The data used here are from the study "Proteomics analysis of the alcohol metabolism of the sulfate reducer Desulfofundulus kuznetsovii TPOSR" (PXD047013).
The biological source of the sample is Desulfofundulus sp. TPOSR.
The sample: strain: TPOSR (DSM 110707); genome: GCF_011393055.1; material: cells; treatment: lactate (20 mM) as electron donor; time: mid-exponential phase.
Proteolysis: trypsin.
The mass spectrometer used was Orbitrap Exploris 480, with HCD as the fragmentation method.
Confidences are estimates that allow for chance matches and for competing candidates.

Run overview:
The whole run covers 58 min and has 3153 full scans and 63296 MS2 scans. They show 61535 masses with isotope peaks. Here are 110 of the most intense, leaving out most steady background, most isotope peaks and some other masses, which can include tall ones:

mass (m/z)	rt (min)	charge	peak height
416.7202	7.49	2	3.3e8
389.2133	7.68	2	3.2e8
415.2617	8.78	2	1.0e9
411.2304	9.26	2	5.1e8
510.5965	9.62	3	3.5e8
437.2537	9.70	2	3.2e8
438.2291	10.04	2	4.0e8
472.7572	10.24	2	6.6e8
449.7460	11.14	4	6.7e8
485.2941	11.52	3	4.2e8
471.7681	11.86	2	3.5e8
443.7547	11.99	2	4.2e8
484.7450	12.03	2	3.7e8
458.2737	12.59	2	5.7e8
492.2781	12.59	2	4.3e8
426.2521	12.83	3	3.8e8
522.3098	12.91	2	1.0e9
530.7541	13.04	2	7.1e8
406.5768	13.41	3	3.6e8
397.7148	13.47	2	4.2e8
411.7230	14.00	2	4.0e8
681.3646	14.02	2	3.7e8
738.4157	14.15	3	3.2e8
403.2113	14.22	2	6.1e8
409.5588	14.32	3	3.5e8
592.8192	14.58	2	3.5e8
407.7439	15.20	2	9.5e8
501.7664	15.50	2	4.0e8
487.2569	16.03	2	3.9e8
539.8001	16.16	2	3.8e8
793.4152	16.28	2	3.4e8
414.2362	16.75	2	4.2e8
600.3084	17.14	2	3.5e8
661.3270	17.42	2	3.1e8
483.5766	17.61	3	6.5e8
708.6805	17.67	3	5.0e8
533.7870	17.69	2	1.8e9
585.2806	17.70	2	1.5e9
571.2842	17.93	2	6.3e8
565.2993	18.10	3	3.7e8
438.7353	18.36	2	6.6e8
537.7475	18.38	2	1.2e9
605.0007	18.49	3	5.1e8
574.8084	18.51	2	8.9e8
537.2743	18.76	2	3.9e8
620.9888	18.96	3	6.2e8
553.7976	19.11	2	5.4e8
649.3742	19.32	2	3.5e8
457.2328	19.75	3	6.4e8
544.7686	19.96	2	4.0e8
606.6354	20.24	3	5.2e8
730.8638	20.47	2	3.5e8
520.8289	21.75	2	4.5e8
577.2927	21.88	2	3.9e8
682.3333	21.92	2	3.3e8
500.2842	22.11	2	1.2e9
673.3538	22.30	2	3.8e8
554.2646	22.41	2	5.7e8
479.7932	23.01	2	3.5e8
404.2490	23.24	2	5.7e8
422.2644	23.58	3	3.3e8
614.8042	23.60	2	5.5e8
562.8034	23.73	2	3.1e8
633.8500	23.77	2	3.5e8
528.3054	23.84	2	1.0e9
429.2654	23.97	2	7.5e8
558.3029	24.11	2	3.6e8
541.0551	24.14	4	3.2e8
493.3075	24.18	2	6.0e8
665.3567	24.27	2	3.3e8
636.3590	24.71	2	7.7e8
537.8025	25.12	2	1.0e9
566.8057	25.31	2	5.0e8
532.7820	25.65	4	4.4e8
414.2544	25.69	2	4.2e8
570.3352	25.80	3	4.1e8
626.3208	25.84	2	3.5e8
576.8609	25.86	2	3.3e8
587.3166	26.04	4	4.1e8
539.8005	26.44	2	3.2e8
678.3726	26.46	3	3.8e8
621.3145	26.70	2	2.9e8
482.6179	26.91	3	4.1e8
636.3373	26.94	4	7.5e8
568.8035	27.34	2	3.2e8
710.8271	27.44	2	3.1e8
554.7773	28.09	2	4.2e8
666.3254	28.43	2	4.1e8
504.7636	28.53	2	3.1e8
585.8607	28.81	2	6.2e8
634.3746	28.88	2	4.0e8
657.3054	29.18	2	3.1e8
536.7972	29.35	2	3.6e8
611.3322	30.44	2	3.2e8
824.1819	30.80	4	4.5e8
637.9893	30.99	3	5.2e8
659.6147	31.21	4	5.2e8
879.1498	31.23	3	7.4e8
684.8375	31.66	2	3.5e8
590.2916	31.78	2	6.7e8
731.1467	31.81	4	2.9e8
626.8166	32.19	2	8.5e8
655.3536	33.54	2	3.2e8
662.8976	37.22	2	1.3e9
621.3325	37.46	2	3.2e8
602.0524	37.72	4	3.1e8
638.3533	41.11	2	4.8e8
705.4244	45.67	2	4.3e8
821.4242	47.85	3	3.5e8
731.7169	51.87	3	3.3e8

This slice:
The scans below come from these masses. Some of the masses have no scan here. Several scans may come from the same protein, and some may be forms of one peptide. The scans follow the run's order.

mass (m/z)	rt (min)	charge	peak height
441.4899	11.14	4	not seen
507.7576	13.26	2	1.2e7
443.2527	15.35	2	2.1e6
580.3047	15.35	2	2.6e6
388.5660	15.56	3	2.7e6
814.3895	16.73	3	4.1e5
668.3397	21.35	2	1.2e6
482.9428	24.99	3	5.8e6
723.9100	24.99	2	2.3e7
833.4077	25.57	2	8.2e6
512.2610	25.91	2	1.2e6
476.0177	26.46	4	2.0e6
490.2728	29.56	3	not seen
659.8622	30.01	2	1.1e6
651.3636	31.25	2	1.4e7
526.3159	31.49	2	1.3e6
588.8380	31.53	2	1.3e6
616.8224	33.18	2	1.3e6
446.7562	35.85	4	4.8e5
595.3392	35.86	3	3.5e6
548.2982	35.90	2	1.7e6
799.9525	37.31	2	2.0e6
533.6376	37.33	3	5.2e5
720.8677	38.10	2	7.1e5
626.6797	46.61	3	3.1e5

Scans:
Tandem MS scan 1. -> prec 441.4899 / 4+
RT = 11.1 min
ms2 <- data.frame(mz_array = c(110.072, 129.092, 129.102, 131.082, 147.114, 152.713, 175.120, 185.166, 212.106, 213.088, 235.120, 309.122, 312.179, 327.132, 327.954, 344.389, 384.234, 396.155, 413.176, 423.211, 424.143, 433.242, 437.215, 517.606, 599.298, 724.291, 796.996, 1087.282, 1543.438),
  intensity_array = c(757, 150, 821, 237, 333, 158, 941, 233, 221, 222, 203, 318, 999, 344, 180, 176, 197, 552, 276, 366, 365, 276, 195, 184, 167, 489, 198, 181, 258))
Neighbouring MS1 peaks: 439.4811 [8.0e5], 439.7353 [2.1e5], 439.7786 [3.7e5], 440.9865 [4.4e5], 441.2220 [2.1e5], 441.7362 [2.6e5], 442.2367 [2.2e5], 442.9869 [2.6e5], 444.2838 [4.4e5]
Call: no peptide assigned

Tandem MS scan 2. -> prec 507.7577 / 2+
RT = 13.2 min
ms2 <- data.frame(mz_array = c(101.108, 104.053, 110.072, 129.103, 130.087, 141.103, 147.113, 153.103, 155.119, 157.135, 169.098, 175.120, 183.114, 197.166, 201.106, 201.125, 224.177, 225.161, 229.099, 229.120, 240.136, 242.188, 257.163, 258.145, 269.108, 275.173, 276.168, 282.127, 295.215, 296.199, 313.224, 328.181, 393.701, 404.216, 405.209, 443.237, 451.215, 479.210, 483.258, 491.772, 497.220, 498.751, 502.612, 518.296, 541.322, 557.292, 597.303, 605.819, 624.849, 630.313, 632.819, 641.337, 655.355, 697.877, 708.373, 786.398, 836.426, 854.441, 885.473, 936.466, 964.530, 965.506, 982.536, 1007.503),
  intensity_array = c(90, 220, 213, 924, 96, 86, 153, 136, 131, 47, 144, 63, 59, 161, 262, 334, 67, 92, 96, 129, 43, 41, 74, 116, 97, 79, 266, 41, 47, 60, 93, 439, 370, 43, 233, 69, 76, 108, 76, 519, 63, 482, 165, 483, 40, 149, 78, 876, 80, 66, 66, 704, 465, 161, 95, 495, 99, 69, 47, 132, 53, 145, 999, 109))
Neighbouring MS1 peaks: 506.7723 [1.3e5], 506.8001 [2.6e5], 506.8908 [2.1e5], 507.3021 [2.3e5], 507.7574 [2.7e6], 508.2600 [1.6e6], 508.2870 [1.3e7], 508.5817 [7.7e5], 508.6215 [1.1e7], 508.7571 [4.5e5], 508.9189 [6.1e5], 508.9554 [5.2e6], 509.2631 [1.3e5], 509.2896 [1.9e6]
Call: EVMHIETR
Conf.: almost certain
Protein: Diaminopimelate epimerase (dapF, A0A1M6BQT5, Desulfofundulus thermosubterraneus)
Peak annotations: y1 (175.120); y2 (276.168); y3 (405.209); y4 (518.296); y5 (655.355); y5²⁺ (328.181); y6 (786.398); y6²⁺ (393.701); y7 (885.473); y7²⁺ (443.237); b2 (229.120); b4 (497.220); b4-H2O (479.210); a2 (201.125); p-H2O²⁺ (498.751); Imm-M (104.053); Imm-H (110.072)

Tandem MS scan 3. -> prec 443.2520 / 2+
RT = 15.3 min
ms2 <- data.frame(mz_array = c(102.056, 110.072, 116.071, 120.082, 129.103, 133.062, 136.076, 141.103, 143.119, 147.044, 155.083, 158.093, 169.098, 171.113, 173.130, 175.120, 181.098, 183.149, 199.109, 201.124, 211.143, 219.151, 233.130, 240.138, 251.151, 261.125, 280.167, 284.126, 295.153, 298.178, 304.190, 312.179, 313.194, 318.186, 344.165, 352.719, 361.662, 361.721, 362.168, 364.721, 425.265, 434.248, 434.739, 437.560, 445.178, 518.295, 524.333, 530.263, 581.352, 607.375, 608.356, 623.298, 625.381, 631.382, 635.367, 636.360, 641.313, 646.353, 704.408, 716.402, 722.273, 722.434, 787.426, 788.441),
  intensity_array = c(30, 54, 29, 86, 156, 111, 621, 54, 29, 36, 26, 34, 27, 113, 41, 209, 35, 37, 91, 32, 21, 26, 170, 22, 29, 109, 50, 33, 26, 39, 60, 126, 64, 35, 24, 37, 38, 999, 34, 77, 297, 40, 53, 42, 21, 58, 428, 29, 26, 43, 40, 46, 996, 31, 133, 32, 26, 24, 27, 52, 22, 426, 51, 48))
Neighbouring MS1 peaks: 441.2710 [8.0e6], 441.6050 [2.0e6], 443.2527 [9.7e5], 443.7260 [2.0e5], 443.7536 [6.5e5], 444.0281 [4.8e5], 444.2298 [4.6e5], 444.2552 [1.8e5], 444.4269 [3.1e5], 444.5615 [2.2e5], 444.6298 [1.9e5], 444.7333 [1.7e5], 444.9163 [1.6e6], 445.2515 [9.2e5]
Call: YPTVLHR
Conf.: almost certain
Protein: ATP-dependent helicase/nuclease subunit A (addA, A0A1M6H9V7, Desulfofundulus thermosubterraneus)
Peak annotations: y1 (175.120); y2 (312.179); y3 (425.265); y4 (524.333); y5 (625.381); y5²⁺ (313.194); y6 (722.434); y6²⁺ (361.721); b2 (261.125); y1-NH3 (158.093); y2-NH3 (295.153); y5-H2O (607.375); y5-NH3 (608.356); y5-H2O²⁺ (304.190); y6-H2O²⁺ (352.719); b3-H2O (344.165); a2 (233.130); p-H2O²⁺ (434.248); p-NH3²⁺ (434.739); int(PT-CO) (171.113); int(TV-CO) (173.130); int(PT-H2O) (181.098); int(PT) (199.109); int(TV) (201.124); int(LH) (251.151); int(PTV-H2O) (280.167); int(PTV) (298.178); Imm-H (110.072); Imm-Y (136.076)

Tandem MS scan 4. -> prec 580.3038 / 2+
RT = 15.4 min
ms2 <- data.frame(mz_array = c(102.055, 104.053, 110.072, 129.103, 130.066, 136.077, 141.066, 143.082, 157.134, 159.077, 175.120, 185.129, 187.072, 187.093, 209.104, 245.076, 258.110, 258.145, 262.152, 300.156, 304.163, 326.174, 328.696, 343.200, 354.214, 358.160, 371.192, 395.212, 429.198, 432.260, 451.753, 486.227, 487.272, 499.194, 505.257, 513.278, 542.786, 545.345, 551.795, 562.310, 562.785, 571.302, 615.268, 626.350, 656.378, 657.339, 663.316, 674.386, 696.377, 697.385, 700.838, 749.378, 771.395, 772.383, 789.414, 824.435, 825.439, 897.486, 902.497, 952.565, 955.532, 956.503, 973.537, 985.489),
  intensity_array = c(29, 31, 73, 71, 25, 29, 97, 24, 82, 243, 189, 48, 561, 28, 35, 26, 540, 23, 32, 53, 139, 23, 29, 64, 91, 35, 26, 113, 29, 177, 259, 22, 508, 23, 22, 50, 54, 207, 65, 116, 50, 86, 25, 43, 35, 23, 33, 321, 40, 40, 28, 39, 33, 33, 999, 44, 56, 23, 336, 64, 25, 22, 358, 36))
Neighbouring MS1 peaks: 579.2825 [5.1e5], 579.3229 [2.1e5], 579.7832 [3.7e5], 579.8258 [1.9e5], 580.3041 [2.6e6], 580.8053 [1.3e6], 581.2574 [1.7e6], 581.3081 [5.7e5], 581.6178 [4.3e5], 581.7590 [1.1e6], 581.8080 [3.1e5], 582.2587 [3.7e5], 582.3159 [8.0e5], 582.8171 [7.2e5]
Call: GEALDEIKER
Conf.: almost certain
Protein: ATP-dependent helicase/nuclease subunit A (addA, A0A1M6H9V7, Desulfofundulus thermosubterraneus)
Peak annotations: y1 (175.120); y2 (304.163); y3 (432.260); y4 (545.345); y5 (674.386); y6 (789.414); y6²⁺ (395.212); y7 (902.497); y7²⁺ (451.753); y8 (973.537); y8²⁺ (487.272); y9²⁺ (551.795); b2 (187.072); b3 (258.110); b4 (371.192); b5 (486.227); b6 (615.268); b9 (985.489); y5-H2O (656.378); y5-H2O²⁺ (328.696); y6-NH3 (772.383); y8-H2O (955.532); y8-NH3 (956.503); y9-H2O²⁺ (542.786); a2 (159.077); a4 (343.200); p-H2O²⁺ (571.302); int(AL-CO) (157.134); int(AL) (185.129); int(DE) (245.076); int(KE) (258.145); int(ALD) (300.156); int(LDE) (358.160); int(EALD) (429.198); Imm-E (102.055)

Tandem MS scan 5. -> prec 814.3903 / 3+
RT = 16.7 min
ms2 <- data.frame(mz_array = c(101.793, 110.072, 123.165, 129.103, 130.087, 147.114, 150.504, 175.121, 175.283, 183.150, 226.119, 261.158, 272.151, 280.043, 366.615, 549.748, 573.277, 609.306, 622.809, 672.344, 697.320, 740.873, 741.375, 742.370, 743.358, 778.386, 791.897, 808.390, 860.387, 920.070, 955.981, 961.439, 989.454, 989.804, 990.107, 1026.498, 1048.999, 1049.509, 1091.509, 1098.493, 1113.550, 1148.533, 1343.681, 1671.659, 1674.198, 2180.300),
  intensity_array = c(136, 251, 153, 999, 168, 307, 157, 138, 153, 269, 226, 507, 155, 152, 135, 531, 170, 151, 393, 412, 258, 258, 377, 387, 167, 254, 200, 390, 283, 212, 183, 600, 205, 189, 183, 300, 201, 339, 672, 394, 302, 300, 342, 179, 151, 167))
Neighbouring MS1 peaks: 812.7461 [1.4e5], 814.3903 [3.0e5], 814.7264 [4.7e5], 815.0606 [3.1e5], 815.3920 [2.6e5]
Call: SEKGEKHWYVVHTYSGYENK
Conf.: almost certain
Protein: Transcription termination/antitermination protein NusG (nusG, A0A1M6LZQ8, Desulfofundulus thermosubterraneus)
Peak annotations: y1 (147.114); y2 (261.158); y6 (697.320); y7 (860.387); y8 (961.439); y9 (1098.493); y9²⁺ (549.748); y15²⁺ (955.981); y17²⁺ (1048.999); y18³⁺ (742.370); b9²⁺ (573.277); b10²⁺ (622.809); b11 (1343.681); b11²⁺ (672.344); b12²⁺ (740.873); b17²⁺ (1026.498); y1-H2O (129.103); y1-NH3 (130.087); b7-H2O (778.386); p-H2O³⁺ (808.390); Imm-H (110.072); b12²⁺ iso1 (741.375); y17²⁺ iso1 (1049.509)

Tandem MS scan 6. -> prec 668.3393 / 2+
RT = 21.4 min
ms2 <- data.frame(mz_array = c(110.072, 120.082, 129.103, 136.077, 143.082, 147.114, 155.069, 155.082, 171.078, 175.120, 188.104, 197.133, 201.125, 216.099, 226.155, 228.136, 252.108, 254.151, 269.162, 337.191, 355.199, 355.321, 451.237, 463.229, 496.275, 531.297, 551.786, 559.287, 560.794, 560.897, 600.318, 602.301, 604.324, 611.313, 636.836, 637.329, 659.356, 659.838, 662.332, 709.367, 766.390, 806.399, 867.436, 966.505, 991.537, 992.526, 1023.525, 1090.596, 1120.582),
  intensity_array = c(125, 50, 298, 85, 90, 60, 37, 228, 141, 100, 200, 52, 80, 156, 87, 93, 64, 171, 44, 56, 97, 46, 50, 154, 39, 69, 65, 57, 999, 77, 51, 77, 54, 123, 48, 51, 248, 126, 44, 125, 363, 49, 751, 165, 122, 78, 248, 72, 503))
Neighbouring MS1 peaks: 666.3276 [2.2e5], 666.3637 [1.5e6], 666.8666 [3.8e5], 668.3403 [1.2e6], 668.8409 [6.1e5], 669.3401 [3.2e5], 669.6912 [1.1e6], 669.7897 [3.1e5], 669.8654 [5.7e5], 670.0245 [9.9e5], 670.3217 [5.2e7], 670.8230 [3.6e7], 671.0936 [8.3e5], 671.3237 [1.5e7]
Call: NTPGVTGFVGSGSR
Conf.: almost certain
Protein: Transcription termination/antitermination protein NusG (nusG, A0A1M6LZQ8, Desulfofundulus thermosubterraneus)
Peak annotations: y1 (175.120); y5 (463.229); y7 (709.367); y8 (766.390); y9 (867.436); y10 (966.505); y11 (1023.525); y12 (1120.582); y12²⁺ (560.794); y13²⁺ (611.313); b2 (216.099); y12-H2O²⁺ (551.786); b5-H2O (451.237); a2 (188.104); int(PG) (155.082); int(VT) (201.125); int(PGV) (254.151); int(TPGV) (355.199); int(PGVTGF) (559.287); Imm-F (120.082)

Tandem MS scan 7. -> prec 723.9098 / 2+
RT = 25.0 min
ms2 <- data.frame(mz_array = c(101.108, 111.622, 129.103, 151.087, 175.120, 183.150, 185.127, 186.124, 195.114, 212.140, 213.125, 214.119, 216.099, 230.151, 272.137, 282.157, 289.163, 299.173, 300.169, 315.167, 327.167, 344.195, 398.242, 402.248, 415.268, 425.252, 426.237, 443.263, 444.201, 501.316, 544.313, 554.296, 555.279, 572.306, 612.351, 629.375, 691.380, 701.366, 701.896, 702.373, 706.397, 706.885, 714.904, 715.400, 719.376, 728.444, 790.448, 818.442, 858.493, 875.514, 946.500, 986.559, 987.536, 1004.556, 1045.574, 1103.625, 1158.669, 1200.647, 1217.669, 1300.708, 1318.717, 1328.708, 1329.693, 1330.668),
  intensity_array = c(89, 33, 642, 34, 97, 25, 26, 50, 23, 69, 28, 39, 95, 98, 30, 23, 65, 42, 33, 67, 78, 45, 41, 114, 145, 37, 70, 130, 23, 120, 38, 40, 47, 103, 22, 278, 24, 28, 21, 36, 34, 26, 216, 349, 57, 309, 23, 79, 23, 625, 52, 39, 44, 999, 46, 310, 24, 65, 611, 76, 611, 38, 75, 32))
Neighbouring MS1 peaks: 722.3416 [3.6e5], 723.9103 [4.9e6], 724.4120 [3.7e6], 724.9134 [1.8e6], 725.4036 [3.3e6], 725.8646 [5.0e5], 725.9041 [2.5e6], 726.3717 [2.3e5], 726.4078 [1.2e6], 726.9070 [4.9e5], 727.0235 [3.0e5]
Call: KTNVEFVQVLNR
Conf.: almost certain
Protein: Diaminopimelate epimerase (dapF, A0A1M6BQT5, Desulfofundulus thermosubterraneus)
Peak annotations: y1 (175.120); y2 (289.163); y3 (402.248); y4 (501.316); y5 (629.375); y6 (728.444); y7 (875.514); y8 (1004.556); y9 (1103.625); y10 (1217.669); y11 (1318.717); b2 (230.151); b3 (344.195); b4 (443.263); b5 (572.306); b6 (719.376); b7 (818.442); b8 (946.500); b9 (1045.574); y2-NH3 (272.137); y5-NH3 (612.351); y7-NH3 (858.493); y8-NH3 (987.536); y10-NH3 (1200.647); y11-H2O (1300.708); b2-H2O (212.140); b2-NH3 (213.125); b3-NH3 (327.167); b4-H2O (425.252); b4-NH3 (426.237); b5-H2O (554.296); b5-NH3 (555.279); b6-H2O (701.366); a1 (101.108); a4 (415.268); a5 (544.313); a6 (691.380); a7 (790.448); p-H2O²⁺ (714.904); p-NH3²⁺ (715.400); int(NV-CO) (186.124); int(NV) (214.119); int(TN) (216.099); int(TNV) (315.167)

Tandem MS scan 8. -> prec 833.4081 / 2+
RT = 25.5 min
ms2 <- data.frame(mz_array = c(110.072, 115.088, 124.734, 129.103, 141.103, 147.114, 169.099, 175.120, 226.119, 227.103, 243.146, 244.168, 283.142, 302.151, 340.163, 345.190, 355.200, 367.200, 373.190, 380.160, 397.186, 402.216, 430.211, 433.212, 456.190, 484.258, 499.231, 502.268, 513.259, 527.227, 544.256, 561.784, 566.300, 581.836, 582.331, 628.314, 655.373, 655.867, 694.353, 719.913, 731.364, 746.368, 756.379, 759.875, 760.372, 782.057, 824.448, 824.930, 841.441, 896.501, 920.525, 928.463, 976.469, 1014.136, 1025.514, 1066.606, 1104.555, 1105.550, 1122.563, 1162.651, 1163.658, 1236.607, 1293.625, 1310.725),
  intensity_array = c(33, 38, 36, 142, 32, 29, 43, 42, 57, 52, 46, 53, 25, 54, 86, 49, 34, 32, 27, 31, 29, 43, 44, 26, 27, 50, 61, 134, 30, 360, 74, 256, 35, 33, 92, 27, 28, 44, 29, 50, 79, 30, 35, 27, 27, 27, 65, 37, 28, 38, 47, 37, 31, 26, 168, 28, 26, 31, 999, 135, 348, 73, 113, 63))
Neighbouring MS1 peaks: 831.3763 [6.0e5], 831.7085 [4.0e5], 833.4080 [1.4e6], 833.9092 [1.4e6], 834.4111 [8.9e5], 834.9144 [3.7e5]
Call: FGPAGNPPSFQAQGYK
Conf.: almost certain
Protein: Deoxyribonuclease-4 (SAMN02745219_03045, A0A1M6L4C7, Desulfofundulus thermosubterraneus)
Peak annotations: y1 (147.114); y3 (367.200); y5 (566.300); y6 (694.353); y8 (928.463); y9 (1025.514); y9²⁺ (513.259); y10 (1122.563); y10²⁺ (561.784); y11 (1236.607); y12 (1293.625); y14²⁺ (731.364); y15²⁺ (759.875); b3 (302.151); b4 (373.190); b5 (430.211); b6 (544.256); y1-H2O (129.103); y10-H2O (1104.555); b6-NH3 (527.227); a5 (402.216); int(PA-CO) (141.103); int(PA) (169.099); int(GPA) (226.119); int(GPAG) (283.142); int(PAGN) (340.163); int(PPSFQA) (628.314); y15²⁺ iso1 (760.372); y10-H2O iso1 (1105.550)

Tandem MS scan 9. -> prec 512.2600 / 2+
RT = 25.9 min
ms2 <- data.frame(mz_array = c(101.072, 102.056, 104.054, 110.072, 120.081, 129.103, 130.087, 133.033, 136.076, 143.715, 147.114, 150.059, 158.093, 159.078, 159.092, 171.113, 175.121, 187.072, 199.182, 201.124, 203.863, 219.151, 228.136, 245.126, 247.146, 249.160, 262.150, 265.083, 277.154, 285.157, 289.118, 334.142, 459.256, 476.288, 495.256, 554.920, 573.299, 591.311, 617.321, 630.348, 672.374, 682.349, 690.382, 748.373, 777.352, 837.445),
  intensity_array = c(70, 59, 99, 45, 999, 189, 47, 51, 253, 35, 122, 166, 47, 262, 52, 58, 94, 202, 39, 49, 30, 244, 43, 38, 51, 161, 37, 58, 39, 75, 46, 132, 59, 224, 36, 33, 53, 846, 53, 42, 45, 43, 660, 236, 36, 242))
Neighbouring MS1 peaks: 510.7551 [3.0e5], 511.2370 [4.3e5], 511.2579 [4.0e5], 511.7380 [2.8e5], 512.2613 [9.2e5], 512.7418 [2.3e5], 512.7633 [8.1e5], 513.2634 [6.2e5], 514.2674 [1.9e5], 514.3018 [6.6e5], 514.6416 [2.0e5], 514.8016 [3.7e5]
Call: DAFVDTLSR
Conf.: almost certain
Protein: ABC-2 type transport system ATP-binding protein (SAMN02745219_00204, A0A1M6AMH7, Desulfofundulus thermosubterraneus)
Peak annotations: y1 (175.121); y2 (262.150); y4 (476.288); y5 (591.311); y6 (690.382); y7 (837.445); b2 (187.072); b3 (334.142); y1-NH3 (158.093); y2-NH3 (245.126); y4-NH3 (459.256); y5-H2O (573.299); y6-H2O (672.374); a2 (159.078); int(LS) (201.124); int(FV-CO) (219.151); int(FV) (247.146); Imm-F (120.081)

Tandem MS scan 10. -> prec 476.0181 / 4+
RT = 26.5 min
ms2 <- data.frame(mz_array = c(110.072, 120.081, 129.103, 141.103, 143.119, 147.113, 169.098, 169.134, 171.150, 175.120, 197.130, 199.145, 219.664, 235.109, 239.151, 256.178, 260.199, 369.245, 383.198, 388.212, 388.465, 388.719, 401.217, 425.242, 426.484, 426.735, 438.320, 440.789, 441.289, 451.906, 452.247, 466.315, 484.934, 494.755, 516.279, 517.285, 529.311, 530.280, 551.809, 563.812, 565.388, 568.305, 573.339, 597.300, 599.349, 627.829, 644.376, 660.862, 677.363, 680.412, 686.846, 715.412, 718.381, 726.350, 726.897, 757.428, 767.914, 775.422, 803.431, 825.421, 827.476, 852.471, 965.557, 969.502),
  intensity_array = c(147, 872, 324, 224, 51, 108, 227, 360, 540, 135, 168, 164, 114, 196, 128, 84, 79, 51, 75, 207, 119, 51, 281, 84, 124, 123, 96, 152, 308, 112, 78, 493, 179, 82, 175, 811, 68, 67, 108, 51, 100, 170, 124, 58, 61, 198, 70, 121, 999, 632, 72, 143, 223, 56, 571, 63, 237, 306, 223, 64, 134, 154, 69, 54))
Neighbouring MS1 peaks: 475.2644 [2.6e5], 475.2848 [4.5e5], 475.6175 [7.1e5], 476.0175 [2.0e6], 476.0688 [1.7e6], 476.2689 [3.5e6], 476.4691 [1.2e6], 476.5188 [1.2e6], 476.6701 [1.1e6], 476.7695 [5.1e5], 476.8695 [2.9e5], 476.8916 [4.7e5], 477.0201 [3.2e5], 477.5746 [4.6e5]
Call: VVPAVDFAHLHAAGQGALK
Conf.: almost certain
Protein: Deoxyribonuclease-4 (SAMN02745219_03045, A0A1M6L4C7, Desulfofundulus thermosubterraneus)
Peak annotations: y1 (147.113); y2 (260.199); y6 (573.339); y7 (644.376); y8 (715.412); y9 (852.471); y9²⁺ (426.735); y10 (965.557); y11²⁺ (551.809); y13²⁺ (660.862); y14²⁺ (718.381); y15²⁺ (767.914); y16²⁺ (803.431); y17³⁺ (568.305); y17⁴⁺ (426.484); b2 (199.145); y1-H2O (129.103); a2 (171.150); int(HLH) (388.212); Imm-H (110.072); Imm-F (120.081)

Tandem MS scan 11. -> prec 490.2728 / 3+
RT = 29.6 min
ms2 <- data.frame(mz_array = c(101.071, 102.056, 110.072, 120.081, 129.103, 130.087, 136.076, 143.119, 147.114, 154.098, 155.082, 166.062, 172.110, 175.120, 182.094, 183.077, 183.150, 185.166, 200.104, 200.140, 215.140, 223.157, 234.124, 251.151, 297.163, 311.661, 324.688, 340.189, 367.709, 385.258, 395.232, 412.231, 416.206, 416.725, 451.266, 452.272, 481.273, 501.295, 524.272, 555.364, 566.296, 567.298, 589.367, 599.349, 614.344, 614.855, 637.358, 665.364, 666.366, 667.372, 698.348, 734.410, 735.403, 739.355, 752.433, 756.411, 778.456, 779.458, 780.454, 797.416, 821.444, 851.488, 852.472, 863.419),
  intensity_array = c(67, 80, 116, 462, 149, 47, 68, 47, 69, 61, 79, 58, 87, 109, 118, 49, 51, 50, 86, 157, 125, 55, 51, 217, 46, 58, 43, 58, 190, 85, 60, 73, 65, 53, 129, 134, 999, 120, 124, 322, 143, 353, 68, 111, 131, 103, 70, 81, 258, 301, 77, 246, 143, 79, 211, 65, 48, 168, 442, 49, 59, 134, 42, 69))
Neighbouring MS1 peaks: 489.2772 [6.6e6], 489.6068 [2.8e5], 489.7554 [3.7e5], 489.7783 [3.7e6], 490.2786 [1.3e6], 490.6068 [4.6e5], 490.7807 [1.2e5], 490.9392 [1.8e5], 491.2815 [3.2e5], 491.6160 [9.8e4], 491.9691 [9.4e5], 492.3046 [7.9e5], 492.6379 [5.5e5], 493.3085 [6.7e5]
Call: LHIHFSPIEFTK
Conf.: almost certain
Protein: Deoxyribonuclease-4 (SAMN02745219_03045, A0A1M6L4C7, Desulfofundulus thermosubterraneus)
Peak annotations: y1 (147.114); y3 (395.232); y4 (524.272); y5 (637.358); y6 (734.410); y6²⁺ (367.709); y7 (821.444); b2 (251.151); b4 (501.295); b5²⁺ (324.688); b6 (735.403); b7²⁺ (416.725); y1-H2O (129.103); y1-NH3 (130.087); a2 (223.157); int(PIE) (340.189); Imm-E (102.056); Imm-H (110.072); Imm-F (120.081)

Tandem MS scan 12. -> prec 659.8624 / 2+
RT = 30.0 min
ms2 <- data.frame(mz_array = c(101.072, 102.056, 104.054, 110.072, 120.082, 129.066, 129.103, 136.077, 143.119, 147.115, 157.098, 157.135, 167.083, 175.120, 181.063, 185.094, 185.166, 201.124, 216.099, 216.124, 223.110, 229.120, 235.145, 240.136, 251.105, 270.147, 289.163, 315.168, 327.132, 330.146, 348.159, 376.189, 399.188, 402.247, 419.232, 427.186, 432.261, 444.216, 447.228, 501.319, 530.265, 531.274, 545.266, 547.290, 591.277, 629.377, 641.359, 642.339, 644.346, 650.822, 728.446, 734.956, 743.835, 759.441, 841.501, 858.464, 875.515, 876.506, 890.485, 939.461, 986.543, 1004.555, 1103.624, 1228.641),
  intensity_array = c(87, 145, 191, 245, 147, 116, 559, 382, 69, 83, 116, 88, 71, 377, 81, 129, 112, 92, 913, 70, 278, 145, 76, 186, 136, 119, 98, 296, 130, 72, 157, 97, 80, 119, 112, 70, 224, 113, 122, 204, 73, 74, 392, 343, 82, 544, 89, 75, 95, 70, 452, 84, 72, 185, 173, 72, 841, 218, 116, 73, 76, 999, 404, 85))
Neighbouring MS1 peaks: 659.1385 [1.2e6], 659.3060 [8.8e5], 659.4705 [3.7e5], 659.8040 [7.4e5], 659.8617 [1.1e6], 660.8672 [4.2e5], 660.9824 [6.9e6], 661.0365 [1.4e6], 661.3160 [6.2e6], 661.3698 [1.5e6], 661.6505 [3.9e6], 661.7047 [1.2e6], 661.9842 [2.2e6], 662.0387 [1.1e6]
Compared with scan 7, the neutral mass is about 128.09 Da lighter. Recurring here: scan 7's y2, y3, y4, y5, y6, y7, y8 and y9. Shifted by that mass: that scan's b3 to 216.099 (b2 here), b4 to 315.168 (b3 here), b5 to 444.216 (b4 here), b6 to 591.277 (b5 here).
Call: TNVEFVQVLNR
Conf.: almost certain
Protein: Diaminopimelate epimerase (dapF, A0A1M6BQT5, Desulfofundulus thermosubterraneus)
Peak annotations: y1 (175.120); y2 (289.163); y3 (402.247); y4 (501.319); y5 (629.377); y6 (728.446); y7 (875.515); y8 (1004.555); y9 (1103.624); b2 (216.099); b3 (315.168); b4 (444.216); b5 (591.277); y8-H2O (986.543); b4-NH3 (427.186); int(VE-CO) (201.124); int(VE) (229.120); int(VEF) (376.189); Imm-Q (101.072); Imm-E (102.056); Imm-F (120.082)

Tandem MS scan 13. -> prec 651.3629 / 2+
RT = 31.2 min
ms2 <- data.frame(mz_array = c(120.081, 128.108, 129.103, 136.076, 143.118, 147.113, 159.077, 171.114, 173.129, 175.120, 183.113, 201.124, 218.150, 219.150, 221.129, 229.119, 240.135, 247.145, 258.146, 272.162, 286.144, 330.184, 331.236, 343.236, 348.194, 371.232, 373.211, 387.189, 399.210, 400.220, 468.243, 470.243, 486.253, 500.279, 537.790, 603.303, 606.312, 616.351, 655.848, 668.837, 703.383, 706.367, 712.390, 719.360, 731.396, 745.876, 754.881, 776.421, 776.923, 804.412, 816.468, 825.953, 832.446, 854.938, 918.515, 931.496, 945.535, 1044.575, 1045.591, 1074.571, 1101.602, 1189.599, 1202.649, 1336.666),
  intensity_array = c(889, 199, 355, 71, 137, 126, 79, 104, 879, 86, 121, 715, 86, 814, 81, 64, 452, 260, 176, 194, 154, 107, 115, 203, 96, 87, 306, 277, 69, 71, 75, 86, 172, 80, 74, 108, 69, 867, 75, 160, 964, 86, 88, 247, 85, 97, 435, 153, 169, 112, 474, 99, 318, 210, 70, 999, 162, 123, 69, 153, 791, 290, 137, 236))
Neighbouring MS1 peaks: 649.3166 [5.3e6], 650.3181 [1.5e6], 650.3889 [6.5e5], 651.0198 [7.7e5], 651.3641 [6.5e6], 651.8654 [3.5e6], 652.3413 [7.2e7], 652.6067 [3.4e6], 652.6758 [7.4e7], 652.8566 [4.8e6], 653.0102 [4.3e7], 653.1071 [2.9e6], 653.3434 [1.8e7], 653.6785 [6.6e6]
Call: VTGLDISPGMLAK
Conf.: almost certain
Protein: Methyltransferase domain-containing protein (GFC01_04210, A0A6N7IPG7, Desulfofundulus thermobenzoicus)
Peak annotations: y1 (147.113); y2 (218.150); y3 (331.236); y6 (616.351); y7 (703.383); y8 (816.468); y9 (931.496); y10 (1044.575); y11 (1101.602); y12 (1202.649); b2 (201.124); b3 (258.146); b4 (371.232); b5 (486.253); y1-H2O (129.103); y8-NH3²⁺ (400.220); b2-H2O (183.113); b3-H2O (240.135); b5-H2O (468.243); a2 (173.129); a4 (343.236); int(GL-CO) (143.118); int(TG) (159.077); int(GL) (171.114); int(LD) (229.119); int(TGL) (272.162); int(TGLD) (387.189); int(PGML) (399.210); int(PGMLA) (470.243)

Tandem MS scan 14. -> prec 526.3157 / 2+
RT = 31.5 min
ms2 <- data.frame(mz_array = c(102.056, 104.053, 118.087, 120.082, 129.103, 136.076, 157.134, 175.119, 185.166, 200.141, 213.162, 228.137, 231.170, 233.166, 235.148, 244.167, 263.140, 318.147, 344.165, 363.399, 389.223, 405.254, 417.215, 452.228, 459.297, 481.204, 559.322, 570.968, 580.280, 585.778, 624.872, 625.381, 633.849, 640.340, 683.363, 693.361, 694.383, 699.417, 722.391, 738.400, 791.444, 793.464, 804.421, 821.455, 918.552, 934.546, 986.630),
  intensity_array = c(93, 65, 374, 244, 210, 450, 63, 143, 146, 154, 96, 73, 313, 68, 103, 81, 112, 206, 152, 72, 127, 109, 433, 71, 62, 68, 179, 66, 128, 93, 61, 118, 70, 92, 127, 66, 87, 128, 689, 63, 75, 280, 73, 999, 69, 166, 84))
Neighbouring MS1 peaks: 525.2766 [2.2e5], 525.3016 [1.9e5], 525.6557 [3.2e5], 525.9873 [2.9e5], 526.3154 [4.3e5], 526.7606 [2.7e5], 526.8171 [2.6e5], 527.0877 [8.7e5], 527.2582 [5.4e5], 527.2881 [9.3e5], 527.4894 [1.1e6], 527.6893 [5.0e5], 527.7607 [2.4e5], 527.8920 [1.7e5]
Call: KIYPGYVLV
Conf.: almost certain
Protein: Transcription termination/antitermination protein NusG (nusG, A0A1M6LZQ8, Desulfofundulus thermosubterraneus)
Peak annotations: y1 (118.087); y2 (231.170); b3 (405.254); b5 (559.322); b6 (722.391); b7 (821.455); b8 (934.546); y2-H2O (213.162); b7-NH3 (804.421); a7 (793.464); int(YV) (263.140); int(YPG) (318.147); int(PGYV) (417.215); Imm-Y (136.076)

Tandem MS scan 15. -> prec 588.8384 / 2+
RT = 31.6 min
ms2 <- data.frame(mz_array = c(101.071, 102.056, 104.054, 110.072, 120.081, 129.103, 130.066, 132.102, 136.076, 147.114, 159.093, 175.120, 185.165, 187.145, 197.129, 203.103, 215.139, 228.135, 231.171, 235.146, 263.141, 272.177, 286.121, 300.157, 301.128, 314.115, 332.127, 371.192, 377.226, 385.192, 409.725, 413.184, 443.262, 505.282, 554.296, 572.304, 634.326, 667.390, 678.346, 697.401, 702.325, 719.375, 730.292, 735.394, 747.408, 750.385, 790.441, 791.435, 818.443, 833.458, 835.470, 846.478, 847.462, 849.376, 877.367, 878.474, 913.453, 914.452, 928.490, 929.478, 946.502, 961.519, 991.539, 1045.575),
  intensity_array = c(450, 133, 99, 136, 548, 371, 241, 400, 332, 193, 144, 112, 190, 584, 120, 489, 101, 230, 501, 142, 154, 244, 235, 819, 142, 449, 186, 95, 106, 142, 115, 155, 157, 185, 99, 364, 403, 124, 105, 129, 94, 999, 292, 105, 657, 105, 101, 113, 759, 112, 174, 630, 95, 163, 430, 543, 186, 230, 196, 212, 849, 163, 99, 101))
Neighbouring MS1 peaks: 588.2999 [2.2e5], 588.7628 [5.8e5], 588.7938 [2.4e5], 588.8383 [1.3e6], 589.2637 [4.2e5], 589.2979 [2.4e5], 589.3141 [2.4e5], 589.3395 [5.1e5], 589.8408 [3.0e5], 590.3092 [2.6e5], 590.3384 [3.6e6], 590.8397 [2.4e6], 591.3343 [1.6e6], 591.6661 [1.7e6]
Compared with scan 7, this peptide measures about 270.14 Da lighter. Recurring here: scan 7's b4, b5, b6, b7, b8 and b9. Shifted by that mass: scan 7's y3 to 132.102 (y1 here), y4 to 231.171 (y2 here).
Call: KTNVEFVQVL
Conf.: almost certain
Protein: Diaminopimelate epimerase (dapF, A0A1M6BQT5, Desulfofundulus thermosubterraneus)
Peak annotations: y1 (132.102); y2 (231.171); b4 (443.262); b5 (572.304); b6 (719.375); b7 (818.443); b7²⁺ (409.725); b8 (946.502); b9 (1045.575); b5-H2O (554.296); b8-H2O (928.490); b8-NH3 (929.478); Imm-Q (101.071); Imm-E (102.056); Imm-F (120.081)

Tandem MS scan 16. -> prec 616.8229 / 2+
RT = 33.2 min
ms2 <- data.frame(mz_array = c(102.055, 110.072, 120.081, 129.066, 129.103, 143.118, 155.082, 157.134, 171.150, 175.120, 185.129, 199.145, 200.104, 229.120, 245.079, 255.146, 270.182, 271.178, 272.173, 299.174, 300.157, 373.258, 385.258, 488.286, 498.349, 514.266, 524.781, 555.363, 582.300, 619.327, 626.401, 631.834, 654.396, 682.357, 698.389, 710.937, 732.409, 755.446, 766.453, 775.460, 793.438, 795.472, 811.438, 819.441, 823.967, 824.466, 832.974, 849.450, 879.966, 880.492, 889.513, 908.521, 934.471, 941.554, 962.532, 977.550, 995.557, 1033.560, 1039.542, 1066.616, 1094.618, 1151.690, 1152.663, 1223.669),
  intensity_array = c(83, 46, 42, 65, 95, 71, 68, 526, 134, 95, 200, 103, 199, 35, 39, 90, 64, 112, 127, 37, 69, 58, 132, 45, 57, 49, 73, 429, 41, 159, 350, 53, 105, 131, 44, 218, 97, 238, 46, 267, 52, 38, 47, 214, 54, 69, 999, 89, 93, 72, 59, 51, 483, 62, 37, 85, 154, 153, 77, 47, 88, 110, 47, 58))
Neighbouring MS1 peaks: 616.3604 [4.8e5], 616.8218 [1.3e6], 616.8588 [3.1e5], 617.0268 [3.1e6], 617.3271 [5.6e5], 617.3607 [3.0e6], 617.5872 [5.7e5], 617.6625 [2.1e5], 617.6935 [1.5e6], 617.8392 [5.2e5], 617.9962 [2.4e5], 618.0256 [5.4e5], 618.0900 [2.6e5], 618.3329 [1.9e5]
Call: AGAVDSIMDVVR
Conf.: almost certain
Protein: tRNA-specific adenosine deaminase (tadA, A0A6N7IV47, Desulfofundulus thermobenzoicus)
Peak annotations: y1 (175.120); y3 (373.258); y4 (488.286); y5 (619.327); y6 (732.409); y7 (819.441); y8 (934.471); b2 (129.066); b3 (200.104); b4 (299.174); a4 (271.178)

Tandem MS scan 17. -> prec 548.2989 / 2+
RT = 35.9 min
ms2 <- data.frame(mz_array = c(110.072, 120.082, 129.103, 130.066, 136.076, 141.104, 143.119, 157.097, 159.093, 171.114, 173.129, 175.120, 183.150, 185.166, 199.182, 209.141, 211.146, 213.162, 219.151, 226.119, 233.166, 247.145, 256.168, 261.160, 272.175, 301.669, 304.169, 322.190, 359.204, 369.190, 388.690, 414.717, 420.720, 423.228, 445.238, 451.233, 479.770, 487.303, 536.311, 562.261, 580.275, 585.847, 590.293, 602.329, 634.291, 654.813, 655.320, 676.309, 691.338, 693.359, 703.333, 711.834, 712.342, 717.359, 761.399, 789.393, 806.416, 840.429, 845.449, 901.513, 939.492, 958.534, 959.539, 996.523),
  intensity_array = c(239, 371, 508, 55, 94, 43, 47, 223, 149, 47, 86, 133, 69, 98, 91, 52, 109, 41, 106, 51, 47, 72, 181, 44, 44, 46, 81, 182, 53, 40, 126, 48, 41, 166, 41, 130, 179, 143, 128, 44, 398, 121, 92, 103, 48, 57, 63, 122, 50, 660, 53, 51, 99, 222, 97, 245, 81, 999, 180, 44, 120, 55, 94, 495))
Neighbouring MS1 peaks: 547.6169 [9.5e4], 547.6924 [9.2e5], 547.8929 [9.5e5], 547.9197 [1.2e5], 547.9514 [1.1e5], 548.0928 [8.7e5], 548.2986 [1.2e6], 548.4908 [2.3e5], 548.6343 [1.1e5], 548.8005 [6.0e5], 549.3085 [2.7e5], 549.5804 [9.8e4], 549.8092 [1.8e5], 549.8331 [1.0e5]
Call: VGVFLEEFR
Conf.: almost certain
Protein: ATP-dependent helicase/nuclease subunit A (addA, A0A1M6H9V7, Desulfofundulus thermosubterraneus)
Peak annotations: y1 (175.120); y2 (322.190); y3 (451.233); y4 (580.275); y5 (693.359); y6 (840.429); y6²⁺ (420.720); y7 (939.492); y8 (996.523); b2 (157.097); b3 (256.168); y4-H2O (562.261); a2 (129.103); int(VF-CO) (219.151); int(FL-CO) (233.166); int(VF) (247.145); int(FL) (261.160); int(GVF) (304.169); Imm-F (120.082)
Another precursor seems to contribute: RPDGSYIKFDENAAVIIKDDKSPR (5+, m/z 547.69): y2 (272.175); y3 (359.204); b3 (369.190); y4 (487.303); y5 (602.329); b6 (676.309); y6 (717.359); b7 (789.393); y7 (845.449); y8 (958.534)

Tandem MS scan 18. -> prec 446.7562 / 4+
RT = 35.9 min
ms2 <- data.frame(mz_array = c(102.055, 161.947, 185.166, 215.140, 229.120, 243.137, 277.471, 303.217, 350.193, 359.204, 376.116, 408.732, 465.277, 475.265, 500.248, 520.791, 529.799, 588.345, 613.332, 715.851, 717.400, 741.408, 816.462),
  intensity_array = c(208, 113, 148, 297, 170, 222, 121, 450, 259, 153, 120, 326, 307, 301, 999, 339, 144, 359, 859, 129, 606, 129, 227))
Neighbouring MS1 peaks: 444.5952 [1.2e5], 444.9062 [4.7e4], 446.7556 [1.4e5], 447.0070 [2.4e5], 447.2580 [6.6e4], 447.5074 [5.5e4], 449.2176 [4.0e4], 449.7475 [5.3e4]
Call: LRDDLLELVELGDKR
Conf.: almost certain
Protein: ABC-2 type transport system ATP-binding protein (SAMN02745219_00204, A0A1M6AMH7, Desulfofundulus thermosubterraneus)
Peak annotations: y2 (303.217); y4 (475.265); y5 (588.345); y6 (717.400); y6²⁺ (359.204); y7 (816.462); y7²⁺ (408.732); y8²⁺ (465.277); y9²⁺ (529.799); b4 (500.248); b5 (613.332); b13²⁺ (741.408); y6-H2O²⁺ (350.193); y9-H2O²⁺ (520.791); int(LE-CO) (215.140); int(DL) (229.120); int(LE) (243.137); Imm-E (102.055)

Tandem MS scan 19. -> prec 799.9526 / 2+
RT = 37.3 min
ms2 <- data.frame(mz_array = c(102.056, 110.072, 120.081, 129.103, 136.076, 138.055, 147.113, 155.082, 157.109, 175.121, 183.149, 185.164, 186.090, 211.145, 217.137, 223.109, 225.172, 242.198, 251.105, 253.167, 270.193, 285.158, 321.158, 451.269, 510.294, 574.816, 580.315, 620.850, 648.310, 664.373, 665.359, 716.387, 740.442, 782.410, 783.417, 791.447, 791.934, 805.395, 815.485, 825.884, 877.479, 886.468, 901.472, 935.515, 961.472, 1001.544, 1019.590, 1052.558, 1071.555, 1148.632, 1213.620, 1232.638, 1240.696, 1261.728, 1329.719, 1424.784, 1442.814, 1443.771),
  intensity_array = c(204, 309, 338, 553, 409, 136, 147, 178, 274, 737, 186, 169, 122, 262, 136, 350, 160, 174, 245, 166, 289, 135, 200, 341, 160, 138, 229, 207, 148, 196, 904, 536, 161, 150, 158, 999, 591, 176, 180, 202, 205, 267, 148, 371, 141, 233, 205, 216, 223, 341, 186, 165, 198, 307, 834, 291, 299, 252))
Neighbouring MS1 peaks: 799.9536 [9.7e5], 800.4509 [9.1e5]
Call: RLPPAELLEELYR
Conf.: almost certain
Protein: ATP-dependent helicase/nuclease subunit A (addA, A0A1M6H9V7, Desulfofundulus thermosubterraneus)
Peak annotations: y1 (175.121); y3 (451.269); y4 (580.315); y7 (935.515); y10 (1232.638); y11 (1329.719); y11²⁺ (665.359); y12 (1442.814); b2 (270.193); b6 (664.373); b9 (1019.590); b9²⁺ (510.294); b10 (1148.632); b10²⁺ (574.816); b11 (1261.728); b12 (1424.784); y1-H2O (157.109); y2-NH3 (321.158); y6-NH3 (805.395); b2-NH3 (253.167); a2 (242.198); p-NH3²⁺ (791.447); int(LP-CO) (183.149); int(LP) (211.145); Imm-E (102.056); Imm-Y (136.076)

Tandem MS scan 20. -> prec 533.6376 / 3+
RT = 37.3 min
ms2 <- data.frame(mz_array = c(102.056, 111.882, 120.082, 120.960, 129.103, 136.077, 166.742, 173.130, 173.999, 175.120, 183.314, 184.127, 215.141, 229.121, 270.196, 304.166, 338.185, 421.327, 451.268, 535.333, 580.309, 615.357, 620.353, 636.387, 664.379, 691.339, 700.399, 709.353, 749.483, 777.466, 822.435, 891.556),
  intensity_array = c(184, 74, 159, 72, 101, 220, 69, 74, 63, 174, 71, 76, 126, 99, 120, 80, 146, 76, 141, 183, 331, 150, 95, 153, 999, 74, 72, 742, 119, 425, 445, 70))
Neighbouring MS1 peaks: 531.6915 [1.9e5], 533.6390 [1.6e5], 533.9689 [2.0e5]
Same neutral mass as scan 19, at another charge and at about the same time. Shared peaks include scan 19's b2, b6, y1, y3 and y4.
Call: RLPPAELLEELYR
Conf.: almost certain
Protein: ATP-dependent helicase/nuclease subunit A (addA, A0A1M6H9V7, Desulfofundulus thermosubterraneus)
Peak annotations: y1 (175.120); y2 (338.185); y3 (451.268); y4 (580.309); y5 (709.353); y6 (822.435); b2 (270.196); b3²⁺ (184.127); b5 (535.333); b6 (664.379); b7 (777.466); y5-H2O (691.339); a6 (636.387); Imm-E (102.056); Imm-Y (136.077)

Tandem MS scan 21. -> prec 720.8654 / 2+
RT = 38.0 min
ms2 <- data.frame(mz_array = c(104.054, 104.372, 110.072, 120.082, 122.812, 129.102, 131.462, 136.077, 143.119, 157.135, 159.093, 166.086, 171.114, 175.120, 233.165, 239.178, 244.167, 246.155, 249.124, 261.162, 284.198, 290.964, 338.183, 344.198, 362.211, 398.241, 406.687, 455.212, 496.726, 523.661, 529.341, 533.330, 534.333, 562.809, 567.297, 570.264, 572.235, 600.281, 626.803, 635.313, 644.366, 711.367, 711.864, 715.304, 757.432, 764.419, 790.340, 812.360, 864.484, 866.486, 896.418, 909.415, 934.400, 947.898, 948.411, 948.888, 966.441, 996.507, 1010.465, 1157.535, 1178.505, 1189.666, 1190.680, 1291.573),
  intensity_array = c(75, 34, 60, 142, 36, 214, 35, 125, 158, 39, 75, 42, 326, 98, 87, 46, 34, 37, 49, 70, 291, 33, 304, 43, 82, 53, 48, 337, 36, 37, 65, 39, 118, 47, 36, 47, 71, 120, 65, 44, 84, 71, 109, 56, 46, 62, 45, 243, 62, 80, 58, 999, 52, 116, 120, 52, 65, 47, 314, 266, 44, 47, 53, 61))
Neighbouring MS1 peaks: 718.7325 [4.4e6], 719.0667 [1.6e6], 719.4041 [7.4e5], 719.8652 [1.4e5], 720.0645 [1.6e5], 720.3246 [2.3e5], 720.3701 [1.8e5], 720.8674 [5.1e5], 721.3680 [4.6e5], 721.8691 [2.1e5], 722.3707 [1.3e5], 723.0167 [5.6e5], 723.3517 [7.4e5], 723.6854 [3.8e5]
Call: AVLFTPPDFDYR
Conf.: almost certain
Protein: Methyltransferase domain-containing protein (GFC01_04210, A0A6N7IPG7, Desulfofundulus thermobenzoicus)
Peak annotations: y1 (175.120); y2 (338.183); y4 (600.281); y5 (715.304); y6 (812.360); y6²⁺ (406.687); y7 (909.415); y7²⁺ (455.212); y8 (1010.465); y9 (1157.535); b2 (171.114); b3 (284.198); y8-H2O²⁺ (496.726); y9-H2O²⁺ (570.264); y10-H2O²⁺ (626.803); a2 (143.119); p-H2O²⁺ (711.864); int(LF-CO) (233.165); int(FT) (249.124); int(LF) (261.162); int(LFT-H2O) (344.198); int(LFT) (362.211); int(PPDFD) (572.235); Imm-F (120.082); Imm-Y (136.077)

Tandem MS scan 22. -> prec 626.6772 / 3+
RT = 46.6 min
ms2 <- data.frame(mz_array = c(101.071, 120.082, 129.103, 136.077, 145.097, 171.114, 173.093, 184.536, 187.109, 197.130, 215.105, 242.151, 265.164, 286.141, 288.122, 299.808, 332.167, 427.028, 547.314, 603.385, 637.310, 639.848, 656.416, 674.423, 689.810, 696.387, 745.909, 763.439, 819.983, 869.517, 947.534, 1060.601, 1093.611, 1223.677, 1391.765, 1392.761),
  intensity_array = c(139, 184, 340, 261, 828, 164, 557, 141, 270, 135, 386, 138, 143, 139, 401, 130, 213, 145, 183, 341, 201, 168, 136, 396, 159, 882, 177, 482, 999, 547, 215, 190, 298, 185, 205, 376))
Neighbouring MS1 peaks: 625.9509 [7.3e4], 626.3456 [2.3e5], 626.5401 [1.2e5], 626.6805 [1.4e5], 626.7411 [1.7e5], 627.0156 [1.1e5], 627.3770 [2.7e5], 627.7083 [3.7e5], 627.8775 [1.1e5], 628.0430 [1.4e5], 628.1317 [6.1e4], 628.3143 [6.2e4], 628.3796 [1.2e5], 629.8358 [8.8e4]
Call: TADVVPAYLEMLADKIK via the M+1 peak
Conf.: highly likely
Protein: Phosphomannomutase / phosphoglucomutase (SAMN02745219_01537, A0A1M6FSZ0, Desulfofundulus thermosubterraneus)
Peak annotations: y8 (947.534); y9 (1060.601); y10 (1223.677); y12 (1391.765); y12²⁺ (696.387); y13²⁺ (745.909); b2 (173.093); b3 (288.122); y1-H2O (129.103); a2 (145.097); int(ADV) (286.141); Imm-Y (136.077); y12 iso1 (1392.761)

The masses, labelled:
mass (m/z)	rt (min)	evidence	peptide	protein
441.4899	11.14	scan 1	unlabelled	-
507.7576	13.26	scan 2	EVMHIETR	dapF
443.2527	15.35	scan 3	YPTVLHR	addA
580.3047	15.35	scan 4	GEALDEIKER	addA
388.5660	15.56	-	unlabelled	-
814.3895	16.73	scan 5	SEKGEKHWYVVHTYSGYENK	nusG
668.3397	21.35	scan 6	NTPGVTGFVGSGSR	nusG
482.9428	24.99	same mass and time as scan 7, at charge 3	KTNVEFVQVLNR	dapF
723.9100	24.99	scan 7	KTNVEFVQVLNR	dapF
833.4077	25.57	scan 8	FGPAGNPPSFQAQGYK	Deoxyribonuclease-4 (A0A1M6L4C7)
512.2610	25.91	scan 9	DAFVDTLSR	ABC-2 type transport system ATP-binding protein (A0A1M6AMH7)
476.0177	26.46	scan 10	VVPAVDFAHLHAAGQGALK	Deoxyribonuclease-4 (A0A1M6L4C7)
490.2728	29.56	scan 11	LHIHFSPIEFTK	Deoxyribonuclease-4 (A0A1M6L4C7)
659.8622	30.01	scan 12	TNVEFVQVLNR	dapF
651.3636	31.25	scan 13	VTGLDISPGMLAK	Methyltransferase domain-containing protein (A0A6N7IPG7)
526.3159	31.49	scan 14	KIYPGYVLV	nusG
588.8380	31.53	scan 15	KTNVEFVQVL	dapF
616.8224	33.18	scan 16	AGAVDSIMDVVR	tadA
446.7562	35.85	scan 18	LRDDLLELVELGDKR	ABC-2 type transport system ATP-binding protein (A0A1M6AMH7)
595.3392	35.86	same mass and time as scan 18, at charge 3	LRDDLLELVELGDKR	ABC-2 type transport system ATP-binding protein (A0A1M6AMH7)
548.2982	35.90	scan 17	VGVFLEEFR	addA
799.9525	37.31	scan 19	RLPPAELLEELYR	addA
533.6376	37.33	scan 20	RLPPAELLEELYR	addA
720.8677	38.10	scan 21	AVLFTPPDFDYR	Methyltransferase domain-containing protein (A0A6N7IPG7)
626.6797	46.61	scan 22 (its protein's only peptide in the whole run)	TADVVPAYLEMLADKIK via the M+1 peak	Phosphomannomutase / phosphoglucomutase (A0A1M6FSZ0) (rests on one peptide)

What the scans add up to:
- Scans 2, 7, 12 and 15: 4 peptides of Diaminopimelate epimerase (dapF, A0A1M6BQT5, Desulfofundulus thermosubterraneus). These scans cover residues 94-101 and 194-205 of its 280 residues.
- Scans 3, 4, 17, 19 and 20: 4 peptides of ATP-dependent helicase/nuclease subunit A (addA, A0A1M6H9V7, Desulfofundulus thermosubterraneus). These scans cover residues 298-307, 628-636, 741-753 and 877-883 of its 1304 residues.
- Scans 5, 6 and 14: 3 peptides of Transcription termination/antitermination protein NusG (nusG, A0A1M6LZQ8, Desulfofundulus thermosubterraneus). These scans cover residues 2-21, 63-71 and 85-98 of its 178 residues.
- Scans 8, 10 and 11: 3 peptides of Deoxyribonuclease-4 (SAMN02745219_03045, A0A1M6L4C7, Desulfofundulus thermosubterraneus). These scans cover residues 5-20, 173-191 and 215-226 of its 288 residues.
- Scans 9 and 18: 2 peptides of ABC-2 type transport system ATP-binding protein (SAMN02745219_00204, A0A1M6AMH7, Desulfofundulus thermosubterraneus). These scans cover residues 112-135 of its 308 residues.
- Scans 13 and 21: 2 peptides of Methyltransferase domain-containing protein (GFC01_04210, A0A6N7IPG7, Desulfofundulus thermobenzoicus). These scans cover residues 65-77 and 189-200 of its 229 residues.